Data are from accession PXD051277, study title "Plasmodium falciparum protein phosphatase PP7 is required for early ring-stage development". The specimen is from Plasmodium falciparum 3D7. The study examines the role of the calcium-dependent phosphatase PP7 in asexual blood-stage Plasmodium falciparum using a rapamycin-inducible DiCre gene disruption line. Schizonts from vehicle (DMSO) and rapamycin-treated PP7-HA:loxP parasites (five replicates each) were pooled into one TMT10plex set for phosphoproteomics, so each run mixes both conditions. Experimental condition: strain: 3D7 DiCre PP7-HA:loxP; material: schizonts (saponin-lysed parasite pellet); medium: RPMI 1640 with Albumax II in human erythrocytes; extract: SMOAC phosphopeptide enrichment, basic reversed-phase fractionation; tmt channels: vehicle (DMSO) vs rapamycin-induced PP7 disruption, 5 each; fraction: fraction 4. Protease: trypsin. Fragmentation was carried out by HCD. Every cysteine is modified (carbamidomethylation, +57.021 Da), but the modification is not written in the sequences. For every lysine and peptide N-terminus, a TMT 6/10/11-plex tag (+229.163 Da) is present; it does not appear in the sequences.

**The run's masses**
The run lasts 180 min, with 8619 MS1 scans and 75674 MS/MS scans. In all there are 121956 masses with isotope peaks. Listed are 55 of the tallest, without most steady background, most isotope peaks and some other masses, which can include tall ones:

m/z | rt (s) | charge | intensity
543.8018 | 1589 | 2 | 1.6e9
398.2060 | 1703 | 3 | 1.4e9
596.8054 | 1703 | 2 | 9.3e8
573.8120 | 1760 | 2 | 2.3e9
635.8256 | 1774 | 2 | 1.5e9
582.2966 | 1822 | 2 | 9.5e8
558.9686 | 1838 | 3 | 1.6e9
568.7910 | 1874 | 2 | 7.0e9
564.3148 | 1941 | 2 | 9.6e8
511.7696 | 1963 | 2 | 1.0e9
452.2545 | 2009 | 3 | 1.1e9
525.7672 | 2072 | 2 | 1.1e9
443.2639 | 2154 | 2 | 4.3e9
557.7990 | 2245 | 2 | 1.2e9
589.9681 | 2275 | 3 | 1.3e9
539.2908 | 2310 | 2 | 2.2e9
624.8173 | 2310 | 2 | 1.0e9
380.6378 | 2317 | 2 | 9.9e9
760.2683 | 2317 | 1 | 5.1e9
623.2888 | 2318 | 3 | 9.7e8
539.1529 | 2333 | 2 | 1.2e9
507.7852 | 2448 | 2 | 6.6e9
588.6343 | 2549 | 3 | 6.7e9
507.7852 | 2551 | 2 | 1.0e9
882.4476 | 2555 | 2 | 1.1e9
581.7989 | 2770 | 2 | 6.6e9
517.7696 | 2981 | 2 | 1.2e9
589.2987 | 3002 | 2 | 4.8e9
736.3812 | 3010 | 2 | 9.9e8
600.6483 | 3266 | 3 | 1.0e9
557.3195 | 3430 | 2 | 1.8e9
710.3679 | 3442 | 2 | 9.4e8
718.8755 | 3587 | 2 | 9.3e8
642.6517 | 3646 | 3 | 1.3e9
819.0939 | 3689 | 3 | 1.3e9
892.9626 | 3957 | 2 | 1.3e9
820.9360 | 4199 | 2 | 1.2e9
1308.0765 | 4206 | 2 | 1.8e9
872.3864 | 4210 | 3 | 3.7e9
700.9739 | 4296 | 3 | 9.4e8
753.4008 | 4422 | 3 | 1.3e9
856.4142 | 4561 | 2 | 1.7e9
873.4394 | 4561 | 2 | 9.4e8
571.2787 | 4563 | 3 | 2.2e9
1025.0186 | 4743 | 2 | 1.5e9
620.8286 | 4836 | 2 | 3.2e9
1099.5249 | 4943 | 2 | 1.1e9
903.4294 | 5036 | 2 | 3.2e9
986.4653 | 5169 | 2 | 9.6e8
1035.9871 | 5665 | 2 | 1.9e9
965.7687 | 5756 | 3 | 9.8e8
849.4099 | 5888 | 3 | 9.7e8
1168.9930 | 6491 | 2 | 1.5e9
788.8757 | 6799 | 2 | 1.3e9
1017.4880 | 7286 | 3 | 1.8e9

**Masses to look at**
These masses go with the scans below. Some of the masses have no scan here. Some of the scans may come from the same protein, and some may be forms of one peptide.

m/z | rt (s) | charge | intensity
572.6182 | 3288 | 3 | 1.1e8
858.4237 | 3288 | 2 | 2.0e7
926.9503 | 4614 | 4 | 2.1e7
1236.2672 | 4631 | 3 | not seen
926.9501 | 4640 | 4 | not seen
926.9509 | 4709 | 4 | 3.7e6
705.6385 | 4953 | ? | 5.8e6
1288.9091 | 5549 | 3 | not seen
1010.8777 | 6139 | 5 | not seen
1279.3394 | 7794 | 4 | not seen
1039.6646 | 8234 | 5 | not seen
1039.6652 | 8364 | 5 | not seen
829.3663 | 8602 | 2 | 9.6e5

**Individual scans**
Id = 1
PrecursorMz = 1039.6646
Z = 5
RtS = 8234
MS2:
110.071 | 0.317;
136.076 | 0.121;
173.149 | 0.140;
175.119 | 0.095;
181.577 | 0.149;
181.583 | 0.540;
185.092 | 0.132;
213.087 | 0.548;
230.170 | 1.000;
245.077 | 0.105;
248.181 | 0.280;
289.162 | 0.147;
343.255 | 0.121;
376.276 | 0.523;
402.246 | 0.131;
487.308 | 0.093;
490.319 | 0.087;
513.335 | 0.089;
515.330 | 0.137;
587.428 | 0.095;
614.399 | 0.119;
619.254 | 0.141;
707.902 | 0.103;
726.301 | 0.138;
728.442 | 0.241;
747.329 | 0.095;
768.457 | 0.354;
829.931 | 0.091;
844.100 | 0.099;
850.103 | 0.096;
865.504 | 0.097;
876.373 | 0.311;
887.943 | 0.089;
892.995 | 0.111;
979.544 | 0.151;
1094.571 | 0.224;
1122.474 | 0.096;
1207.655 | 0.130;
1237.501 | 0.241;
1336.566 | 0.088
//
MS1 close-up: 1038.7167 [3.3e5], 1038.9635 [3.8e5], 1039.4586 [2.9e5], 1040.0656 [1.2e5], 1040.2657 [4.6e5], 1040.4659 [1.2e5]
What it could be:
  IGSVMS(+79.97)EIYNRNTDVDKS(+79.97)DES(+79.97)PLS(+79.97)EQNAEIDNHNVLINR (outside chance)
  IGSVMS(+79.97)EIYNRNT(+79.97)DVDKSDES(+79.97)PLS(+79.97)EQNAEIDNHNVLINR (outside chance)
  IGSVMS(+79.97)EIYNRNT(+79.97)DVDKS(+79.97)DES(+79.97)PLSEQNAEIDNHNVLINR (outside chance)
  IGSVMS(+79.97)EIY(+79.97)NRNTDVDKSDES(+79.97)PLS(+79.97)EQNAEIDNHNVLINR (outside chance)
Too few site-determining ions to place the modification firmly.
From: Uncharacterized protein (PF3D7_0606000, C6KSQ8), if the peptide is right
Peak annotations (top candidate):
110.071  imm(H)
136.076  imm(Y)
175.119  y1+
230.170  whole tag
289.162  y2+
343.255  b1+
402.246  y3+
487.308  b3+
515.330  y4+
614.399  y5+
728.442  y6+
865.504  y7+
979.544  y8+
1094.571  y9+
1207.655  y10+

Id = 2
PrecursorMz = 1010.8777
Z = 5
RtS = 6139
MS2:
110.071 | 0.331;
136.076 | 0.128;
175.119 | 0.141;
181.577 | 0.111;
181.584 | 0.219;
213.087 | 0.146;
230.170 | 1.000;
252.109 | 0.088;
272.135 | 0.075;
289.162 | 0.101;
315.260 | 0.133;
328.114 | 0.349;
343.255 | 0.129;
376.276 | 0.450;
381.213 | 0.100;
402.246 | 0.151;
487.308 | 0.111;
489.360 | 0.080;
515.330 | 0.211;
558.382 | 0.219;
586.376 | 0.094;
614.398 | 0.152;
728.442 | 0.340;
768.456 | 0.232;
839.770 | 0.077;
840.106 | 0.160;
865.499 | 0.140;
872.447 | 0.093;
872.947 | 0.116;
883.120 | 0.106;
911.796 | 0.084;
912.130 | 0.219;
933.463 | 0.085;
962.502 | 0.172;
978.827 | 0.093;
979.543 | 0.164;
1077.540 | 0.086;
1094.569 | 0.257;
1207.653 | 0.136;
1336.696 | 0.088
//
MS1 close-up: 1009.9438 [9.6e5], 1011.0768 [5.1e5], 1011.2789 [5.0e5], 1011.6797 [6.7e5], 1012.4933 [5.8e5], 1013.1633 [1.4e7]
What it could be:
  IGSVM(+15.99)S(+79.97)EIYNRNTDVDKSDES(+79.97)PLSEQNAEIDNHNVLINR (outside chance)
  IGSVM(+15.99)SEIYNRNTDVDKS(+79.97)DES(+79.97)PLSEQNAEIDNHNVLINR (outside chance)
  IGSVM(+15.99)S(+79.97)EIYNRNTDVDKS(+79.97)DESPLSEQNAEIDNHNVLINR (outside chance)
  IGSVM(+15.99)SEIYNRNT(+79.97)DVDKSDES(+79.97)PLSEQNAEIDNHNVLINR (outside chance)
Too few site-determining ions to place the modification firmly.
From: Uncharacterized protein (PF3D7_0606000, C6KSQ8), if the peptide is right
Peak annotations (top candidate):
110.071  imm(H)
136.076  imm(Y)
175.119  y1+
230.170  whole tag
252.109  internal NH
272.135  y2-NH3+
289.162  y2+
315.260  a1+
343.255  b1+
402.246  y3+
487.308  b3+
515.330  y4+
558.382  a4+
586.376  b4+
614.398  y5+
728.442  y6+
865.499  y7+
933.463  y16++
979.543  y8+
1077.540  y9-NH3+
1094.569  y9+
1207.653  y10+
1336.696  y11+

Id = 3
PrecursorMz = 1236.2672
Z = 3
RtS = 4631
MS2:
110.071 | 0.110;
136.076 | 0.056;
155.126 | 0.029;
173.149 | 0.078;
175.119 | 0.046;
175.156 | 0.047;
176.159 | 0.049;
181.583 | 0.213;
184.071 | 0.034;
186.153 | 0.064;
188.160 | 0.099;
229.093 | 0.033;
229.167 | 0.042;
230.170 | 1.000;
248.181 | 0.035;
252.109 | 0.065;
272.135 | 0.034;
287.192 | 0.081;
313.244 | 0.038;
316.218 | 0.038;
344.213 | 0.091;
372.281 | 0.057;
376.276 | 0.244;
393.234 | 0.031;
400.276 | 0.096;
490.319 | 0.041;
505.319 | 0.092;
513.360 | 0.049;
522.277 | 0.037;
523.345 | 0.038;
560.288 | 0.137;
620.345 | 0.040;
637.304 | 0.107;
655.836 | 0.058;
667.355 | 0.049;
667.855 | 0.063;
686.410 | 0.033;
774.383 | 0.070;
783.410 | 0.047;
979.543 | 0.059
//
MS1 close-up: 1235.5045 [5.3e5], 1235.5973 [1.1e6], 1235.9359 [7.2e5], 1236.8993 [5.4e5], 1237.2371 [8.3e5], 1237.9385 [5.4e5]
What it could be:
  NTDVDKSDES(+79.97)PLSEQNAEIDNHNVLINR at M+2 (uncertain)
  NTDVDKSDESPLS(+79.97)EQNAEIDNHNVLINR at M+2 (outside chance)
Too few site-determining ions to place the modification firmly.
From: Uncharacterized protein (PF3D7_0606000, C6KSQ8), if the peptide is right
Peak annotations (top candidate):
110.071  imm(H)
175.119  y1+
230.170  whole tag
272.135  y2-NH3+
316.218  a1+
344.213  b1+
560.288  b3+
667.355  b8++
667.855  b8++ iso1
774.383  b5+
979.543  y8+

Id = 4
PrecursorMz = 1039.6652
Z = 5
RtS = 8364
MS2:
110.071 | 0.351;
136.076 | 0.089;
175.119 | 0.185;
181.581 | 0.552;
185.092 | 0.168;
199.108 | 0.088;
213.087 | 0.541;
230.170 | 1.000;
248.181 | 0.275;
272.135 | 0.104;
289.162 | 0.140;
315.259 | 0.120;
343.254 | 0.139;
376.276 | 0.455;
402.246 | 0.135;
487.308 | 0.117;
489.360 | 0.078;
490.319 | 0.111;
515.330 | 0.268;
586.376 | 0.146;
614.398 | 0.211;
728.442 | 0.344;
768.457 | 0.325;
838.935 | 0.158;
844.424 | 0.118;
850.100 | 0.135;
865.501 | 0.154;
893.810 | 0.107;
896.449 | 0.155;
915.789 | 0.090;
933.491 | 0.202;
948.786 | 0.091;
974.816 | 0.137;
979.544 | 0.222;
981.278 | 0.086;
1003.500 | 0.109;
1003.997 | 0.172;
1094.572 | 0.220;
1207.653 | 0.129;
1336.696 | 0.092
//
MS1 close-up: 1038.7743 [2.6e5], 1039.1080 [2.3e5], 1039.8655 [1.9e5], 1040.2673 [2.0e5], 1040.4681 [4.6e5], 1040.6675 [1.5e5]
What it could be:
  IGSVMSEIYNRNT(+79.97)DVDKS(+79.97)DES(+79.97)PLS(+79.97)EQNAEIDNHNVLINR (favoured)
  IGSVMS(+79.97)EIYNRNTDVDKS(+79.97)DES(+79.97)PLS(+79.97)EQNAEIDNHNVLINR (outside chance)
Too few site-determining ions to place the modification firmly.
From: Uncharacterized protein (PF3D7_0606000, C6KSQ8)
Peak annotations (top candidate):
110.071  imm(H)
136.076  imm(Y)
175.119  y1+
230.170  whole tag
272.135  y2-NH3+
289.162  y2+
315.259  a1+
343.254  b1+
402.246  y3+
487.308  b3+
515.330  y4+
586.376  b4+
614.398  y5+
728.442  y6+
838.935  b13-H3PO4++
865.501  y7+
896.449  b14-H3PO4++
933.491  b7+
979.544  y8+
1003.500  b16-H3PO4++
1003.997  b16-H3PO4++ iso1
1094.572  y9+
1207.653  y10+
1336.696  y11+

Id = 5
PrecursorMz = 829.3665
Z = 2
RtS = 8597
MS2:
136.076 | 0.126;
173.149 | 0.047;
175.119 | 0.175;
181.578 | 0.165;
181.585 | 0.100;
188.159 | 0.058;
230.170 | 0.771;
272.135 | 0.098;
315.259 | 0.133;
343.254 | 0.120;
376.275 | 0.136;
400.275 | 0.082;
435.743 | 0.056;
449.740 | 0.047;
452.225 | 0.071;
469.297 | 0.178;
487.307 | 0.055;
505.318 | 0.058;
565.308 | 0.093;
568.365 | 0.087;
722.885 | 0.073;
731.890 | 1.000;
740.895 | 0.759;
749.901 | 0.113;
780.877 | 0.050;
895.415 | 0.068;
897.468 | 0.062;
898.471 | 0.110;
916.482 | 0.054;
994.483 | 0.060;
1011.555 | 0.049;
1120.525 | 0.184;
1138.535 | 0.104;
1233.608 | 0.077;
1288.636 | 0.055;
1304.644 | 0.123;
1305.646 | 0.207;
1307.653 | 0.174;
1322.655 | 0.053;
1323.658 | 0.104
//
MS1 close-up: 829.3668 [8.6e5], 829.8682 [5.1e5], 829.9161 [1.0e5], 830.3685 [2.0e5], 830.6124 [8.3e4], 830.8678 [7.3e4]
What it could be:
  IGS(+79.97)VMS(+79.97)EIYNR (secure)
From: Uncharacterized protein (PF3D7_0606000, C6KSQ8)
Peak annotations:
136.076  imm(Y)
175.119  y1+
230.170  whole tag
272.135  y2-NH3+
315.259  a1+
343.254  b1+
400.275  b2+
452.225  y3+
469.297  b3-H3PO4+
565.308  y4+
568.365  b4-H3PO4+

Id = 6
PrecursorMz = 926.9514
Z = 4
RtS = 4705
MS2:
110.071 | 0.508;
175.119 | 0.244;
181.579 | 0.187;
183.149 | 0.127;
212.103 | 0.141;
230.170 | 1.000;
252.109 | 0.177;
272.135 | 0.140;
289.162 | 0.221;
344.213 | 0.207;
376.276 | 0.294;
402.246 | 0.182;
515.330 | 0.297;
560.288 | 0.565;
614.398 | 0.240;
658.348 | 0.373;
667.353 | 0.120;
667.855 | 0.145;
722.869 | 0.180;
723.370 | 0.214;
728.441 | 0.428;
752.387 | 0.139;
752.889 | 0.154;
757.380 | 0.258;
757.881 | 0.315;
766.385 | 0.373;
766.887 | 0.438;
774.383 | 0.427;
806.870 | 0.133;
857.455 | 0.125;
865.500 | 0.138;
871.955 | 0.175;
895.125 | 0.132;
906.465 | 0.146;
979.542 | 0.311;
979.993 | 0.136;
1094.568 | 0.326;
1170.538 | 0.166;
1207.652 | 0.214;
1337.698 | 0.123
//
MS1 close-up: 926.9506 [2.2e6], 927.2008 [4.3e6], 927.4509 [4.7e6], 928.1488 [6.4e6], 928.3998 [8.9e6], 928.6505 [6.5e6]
What it could be:
  NTDVDKSDES(+79.97)PLSEQNAEIDNHNVLINR (uncertain)
  NTDVDKS(+79.97)DESPLSEQNAEIDNHNVLINR (outside chance)
Too few site-determining ions to place the modification firmly.
From: Uncharacterized protein (PF3D7_0606000, C6KSQ8)
Peak annotations (top candidate):
110.071  imm(H)
175.119  y1+
230.170  whole tag
252.109  internal NH
272.135  y2-NH3+
289.162  y2+
344.213  b1+
402.246  y3+
515.330  y4+
560.288  b3+
614.398  y5+
658.348  b8-H2O++
667.353  b8++
667.855  b8++ iso1
722.869  b9-H2O++
723.370  b9-H2O++ iso1
728.441  y6+
752.387  y13-H2O++
752.889  y13-H2O++ iso1
766.385  b10-H3PO4++
766.887  b10-H3PO4++ iso1
774.383  b5+
865.500  y7+
979.542  y8+
1094.568  y9+
1207.652  y10+

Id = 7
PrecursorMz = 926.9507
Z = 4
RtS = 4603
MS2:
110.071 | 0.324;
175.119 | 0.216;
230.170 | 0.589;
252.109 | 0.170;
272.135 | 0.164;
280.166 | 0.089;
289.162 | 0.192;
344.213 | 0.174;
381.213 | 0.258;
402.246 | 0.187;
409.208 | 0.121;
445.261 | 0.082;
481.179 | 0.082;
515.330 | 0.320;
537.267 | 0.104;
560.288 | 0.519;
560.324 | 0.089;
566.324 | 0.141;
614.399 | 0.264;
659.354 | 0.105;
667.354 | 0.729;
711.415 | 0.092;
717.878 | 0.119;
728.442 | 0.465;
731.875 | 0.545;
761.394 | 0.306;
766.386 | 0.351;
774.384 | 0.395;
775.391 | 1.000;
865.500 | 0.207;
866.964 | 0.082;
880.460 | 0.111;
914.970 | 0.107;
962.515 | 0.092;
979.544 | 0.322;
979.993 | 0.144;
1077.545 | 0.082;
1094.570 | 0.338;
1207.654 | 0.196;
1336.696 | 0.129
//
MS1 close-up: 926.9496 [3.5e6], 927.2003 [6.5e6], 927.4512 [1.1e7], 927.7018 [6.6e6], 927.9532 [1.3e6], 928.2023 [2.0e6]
What it could be:
  NTDVDKSDESPLS(+79.97)EQNAEIDNHNVLINR (favoured)
  NTDVDKSDES(+79.97)PLSEQNAEIDNHNVLINR (outside chance)
Too few site-determining ions to place the modification firmly.
From: Uncharacterized protein (PF3D7_0606000, C6KSQ8)
Peak annotations (top candidate):
110.071  imm(H)
175.119  y1+
230.170  whole tag
252.109  internal NH
272.135  y2-NH3+
289.162  y2+
344.213  b1+
402.246  y3+
445.261  b2+
481.179  internal DNHN
515.330  y4+
560.288  b3+
560.324  internal DKS
566.324  b6++
614.399  y5+
659.354  b4+
667.354  b8++
711.415  y6-NH3+
728.442  y6+
731.875  b9++
761.394  y13++
766.386  b10-H2O++
774.384  b5+
775.391  b10++
865.500  y7+
880.460  b12++
914.970  b13-H3PO4++
962.515  y8-NH3+
979.544  y8+
1077.545  y9-NH3+
1094.570  y9+
1207.654  y10+
1336.696  y11+

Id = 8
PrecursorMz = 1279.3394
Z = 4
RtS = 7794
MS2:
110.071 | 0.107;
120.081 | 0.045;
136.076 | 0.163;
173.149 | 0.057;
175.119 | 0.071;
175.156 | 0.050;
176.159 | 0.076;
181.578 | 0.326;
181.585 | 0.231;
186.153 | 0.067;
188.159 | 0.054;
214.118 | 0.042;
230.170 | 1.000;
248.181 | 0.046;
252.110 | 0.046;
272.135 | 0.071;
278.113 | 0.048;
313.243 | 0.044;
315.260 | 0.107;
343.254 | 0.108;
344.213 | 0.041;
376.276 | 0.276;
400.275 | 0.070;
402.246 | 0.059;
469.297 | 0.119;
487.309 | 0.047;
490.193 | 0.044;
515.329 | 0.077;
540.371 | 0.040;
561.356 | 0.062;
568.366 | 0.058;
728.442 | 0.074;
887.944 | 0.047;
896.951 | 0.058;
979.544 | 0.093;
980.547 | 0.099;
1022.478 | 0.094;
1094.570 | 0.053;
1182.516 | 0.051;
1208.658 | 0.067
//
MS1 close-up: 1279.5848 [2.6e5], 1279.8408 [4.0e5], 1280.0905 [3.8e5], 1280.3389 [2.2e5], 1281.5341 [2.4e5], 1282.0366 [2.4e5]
What it could be:
  IGS(+79.97)VMS(+79.97)EIYNRNTDVDKSDES(+79.97)PLSEQNAEIDNHNVLINR (outside chance)
  IGS(+79.97)VMSEIYNRNTDVDKSDES(+79.97)PLS(+79.97)EQNAEIDNHNVLINR (outside chance)
  IGS(+79.97)VMSEIYNRNTDVDKS(+79.97)DES(+79.97)PLSEQNAEIDNHNVLINR (outside chance)
  IGS(+79.97)VMSEIYNRNT(+79.97)DVDKSDES(+79.97)PLSEQNAEIDNHNVLINR (outside chance)
Too few site-determining ions to place the modification firmly.
From: Uncharacterized protein (PF3D7_0606000, C6KSQ8), if the peptide is right
Peak annotations (top candidate):
110.071  imm(H)
136.076  imm(Y)
175.119  y1+
230.170  whole tag
272.135  y2-NH3+
315.260  a1+
343.254  b1+
400.275  b2+
402.246  y3+
469.297  b3-H3PO4+
515.329  y4+
568.366  b4-H3PO4+
728.442  y6+
979.544  y8+
980.547  y8+ iso1
1094.570  y9+

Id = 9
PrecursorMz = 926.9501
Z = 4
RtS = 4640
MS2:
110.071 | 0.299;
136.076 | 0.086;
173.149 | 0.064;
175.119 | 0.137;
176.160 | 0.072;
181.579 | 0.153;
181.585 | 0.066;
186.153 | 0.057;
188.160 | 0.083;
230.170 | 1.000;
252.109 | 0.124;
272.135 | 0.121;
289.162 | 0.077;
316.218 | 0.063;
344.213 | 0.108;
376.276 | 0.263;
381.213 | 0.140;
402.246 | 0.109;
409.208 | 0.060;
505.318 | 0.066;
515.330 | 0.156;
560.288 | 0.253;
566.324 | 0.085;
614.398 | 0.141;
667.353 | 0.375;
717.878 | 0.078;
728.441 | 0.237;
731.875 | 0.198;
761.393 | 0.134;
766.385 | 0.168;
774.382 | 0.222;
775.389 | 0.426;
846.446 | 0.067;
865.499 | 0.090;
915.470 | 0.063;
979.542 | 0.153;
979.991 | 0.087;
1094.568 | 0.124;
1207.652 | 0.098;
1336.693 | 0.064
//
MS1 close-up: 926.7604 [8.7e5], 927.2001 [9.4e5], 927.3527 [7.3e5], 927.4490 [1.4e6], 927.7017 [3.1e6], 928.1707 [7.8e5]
What it could be:
  NTDVDKSDES(+79.97)PLSEQNAEIDNHNVLINR (favoured)
  NTDVDKSDESPLS(+79.97)EQNAEIDNHNVLINR (outside chance)
Too few site-determining ions to place the modification firmly.
From: Uncharacterized protein (PF3D7_0606000, C6KSQ8)
Peak annotations (top candidate):
110.071  imm(H)
175.119  y1+
230.170  whole tag
252.109  internal NH
272.135  y2-NH3+
289.162  y2+
316.218  a1+
344.213  b1+
402.246  y3+
515.330  y4+
560.288  b3+
566.324  b6++
614.398  y5+
667.353  b8++
728.441  y6+
731.875  b9++
761.393  y13++
766.385  b10-H3PO4++
774.382  b5+
865.499  y7+
979.542  y8+
1094.568  y9+
1207.652  y10+
1336.693  y11+

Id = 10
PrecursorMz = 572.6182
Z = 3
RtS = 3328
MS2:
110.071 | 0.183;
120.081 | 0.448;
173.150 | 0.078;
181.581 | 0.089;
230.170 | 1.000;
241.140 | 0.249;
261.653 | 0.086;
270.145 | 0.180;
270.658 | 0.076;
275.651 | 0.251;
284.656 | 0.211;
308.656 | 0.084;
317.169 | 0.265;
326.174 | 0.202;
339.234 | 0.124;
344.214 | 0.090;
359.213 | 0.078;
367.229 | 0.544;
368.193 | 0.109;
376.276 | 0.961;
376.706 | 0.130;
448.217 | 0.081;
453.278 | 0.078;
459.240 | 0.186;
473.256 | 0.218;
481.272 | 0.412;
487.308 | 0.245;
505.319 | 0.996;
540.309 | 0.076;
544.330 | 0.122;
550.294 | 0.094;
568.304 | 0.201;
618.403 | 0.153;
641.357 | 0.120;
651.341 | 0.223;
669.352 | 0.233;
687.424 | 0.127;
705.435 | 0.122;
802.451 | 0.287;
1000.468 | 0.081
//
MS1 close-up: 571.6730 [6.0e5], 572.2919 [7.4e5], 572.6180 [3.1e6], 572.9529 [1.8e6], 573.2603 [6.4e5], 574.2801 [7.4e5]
What it could be:
  HNSTFDS(+79.97)LEK (probable)
  HNST(+79.97)FDSLEK (outside chance)
Too few site-determining ions to place the modification firmly.
From: Uncharacterized protein (PF3D7_0606000, C6KSQ8)
Peak annotations (top candidate):
110.071  imm(H)
120.081  imm(F)
230.170  whole tag
241.140  b2++
275.651  b3-H2O++
284.656  b3++
326.174  b4-H2O++
339.234  a1+
344.214  y4-H3PO4++
367.229  b1+
376.276  y1+
453.278  a2+
481.272  b2+
487.308  y2-H2O+
505.319  y2+
540.309  a3+
550.294  b3-H2O+
568.304  b3+
618.403  y3+
641.357  a4+
651.341  b4-H2O+
669.352  b4+
687.424  y4-H3PO4+
802.451  y5-H3PO4+
1000.468  b7-H3PO4+

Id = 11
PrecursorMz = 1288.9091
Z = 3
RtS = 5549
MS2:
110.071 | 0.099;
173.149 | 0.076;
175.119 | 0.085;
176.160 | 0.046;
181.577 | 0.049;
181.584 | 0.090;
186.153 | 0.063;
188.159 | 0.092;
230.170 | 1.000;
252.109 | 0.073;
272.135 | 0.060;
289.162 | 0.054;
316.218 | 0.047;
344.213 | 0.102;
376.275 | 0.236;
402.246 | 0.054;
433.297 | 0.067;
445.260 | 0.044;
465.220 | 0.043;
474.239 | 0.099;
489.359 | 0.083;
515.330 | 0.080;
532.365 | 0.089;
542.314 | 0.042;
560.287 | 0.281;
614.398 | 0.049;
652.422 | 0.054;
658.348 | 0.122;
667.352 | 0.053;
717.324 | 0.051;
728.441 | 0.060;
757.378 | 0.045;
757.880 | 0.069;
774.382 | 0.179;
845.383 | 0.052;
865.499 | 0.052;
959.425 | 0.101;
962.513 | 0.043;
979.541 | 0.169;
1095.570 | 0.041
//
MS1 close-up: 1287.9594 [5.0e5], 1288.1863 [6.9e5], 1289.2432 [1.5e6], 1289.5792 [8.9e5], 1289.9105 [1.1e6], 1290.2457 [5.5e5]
What it could be:
  NTDVDKS(+79.97)DES(+79.97)PLS(+79.97)EQNAEIDNHNVLINR (probable)
From: Uncharacterized protein (PF3D7_0606000, C6KSQ8)
Peak annotations:
110.071  imm(H)
175.119  y1+
230.170  whole tag
272.135  y2-NH3+
289.162  y2+
316.218  a1+
344.213  b1+
402.246  y3+
445.260  b2+
465.220  internal NHNV
515.330  y4+
560.287  b3+
614.398  y5+
658.348  b8-H3PO4++
728.441  y6+
774.382  b5+
865.499  y7+
962.513  y8-NH3+
979.541  y8+

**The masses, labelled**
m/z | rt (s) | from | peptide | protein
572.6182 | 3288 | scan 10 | HNSTFDS(+79.97)LEK (site uncertain) | Uncharacterized protein (C6KSQ8)
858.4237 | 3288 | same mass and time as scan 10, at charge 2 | HNSTFDS(+79.97)LEK (site uncertain) | Uncharacterized protein (C6KSQ8)
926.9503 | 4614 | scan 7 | NTDVDKSDESPLS(+79.97)EQNAEIDNHNVLINR (site uncertain) | Uncharacterized protein (C6KSQ8)
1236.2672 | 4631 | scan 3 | NTDVDKSDES(+79.97)PLSEQNAEIDNHNVLINR at M+2 (only a guess) | Uncharacterized protein (C6KSQ8), if the peptide is right
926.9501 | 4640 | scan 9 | NTDVDKSDES(+79.97)PLSEQNAEIDNHNVLINR (site uncertain) | Uncharacterized protein (C6KSQ8)
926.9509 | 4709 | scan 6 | NTDVDKSDES(+79.97)PLSEQNAEIDNHNVLINR (site uncertain) | Uncharacterized protein (C6KSQ8)
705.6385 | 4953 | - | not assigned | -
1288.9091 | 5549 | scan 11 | NTDVDKS(+79.97)DES(+79.97)PLS(+79.97)EQNAEIDNHNVLINR | Uncharacterized protein (C6KSQ8)
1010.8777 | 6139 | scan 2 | IGSVM(+15.99)S(+79.97)EIYNRNTDVDKSDES(+79.97)PLSEQNAEIDNHNVLINR (only a guess) | Uncharacterized protein (C6KSQ8), if the peptide is right
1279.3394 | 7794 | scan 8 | IGS(+79.97)VMS(+79.97)EIYNRNTDVDKSDES(+79.97)PLSEQNAEIDNHNVLINR (only a guess) | Uncharacterized protein (C6KSQ8), if the peptide is right
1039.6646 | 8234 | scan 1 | IGSVMS(+79.97)EIYNRNTDVDKS(+79.97)DES(+79.97)PLS(+79.97)EQNAEIDNHNVLINR (only a guess) | Uncharacterized protein (C6KSQ8), if the peptide is right
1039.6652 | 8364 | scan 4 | IGSVMSEIYNRNT(+79.97)DVDKS(+79.97)DES(+79.97)PLS(+79.97)EQNAEIDNHNVLINR (site uncertain) | Uncharacterized protein (C6KSQ8)
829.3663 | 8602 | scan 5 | IGS(+79.97)VMS(+79.97)EIYNR | Uncharacterized protein (C6KSQ8)

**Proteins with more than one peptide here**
- Scans 4, 5, 6, 7, 9, 10 and 11: 4 peptides of Uncharacterized protein (PF3D7_0606000, C6KSQ8). These scans cover residues 374-383 and 453-491 of its 1063 residues. Scans 1, 2, 3 and 8 may belong here too.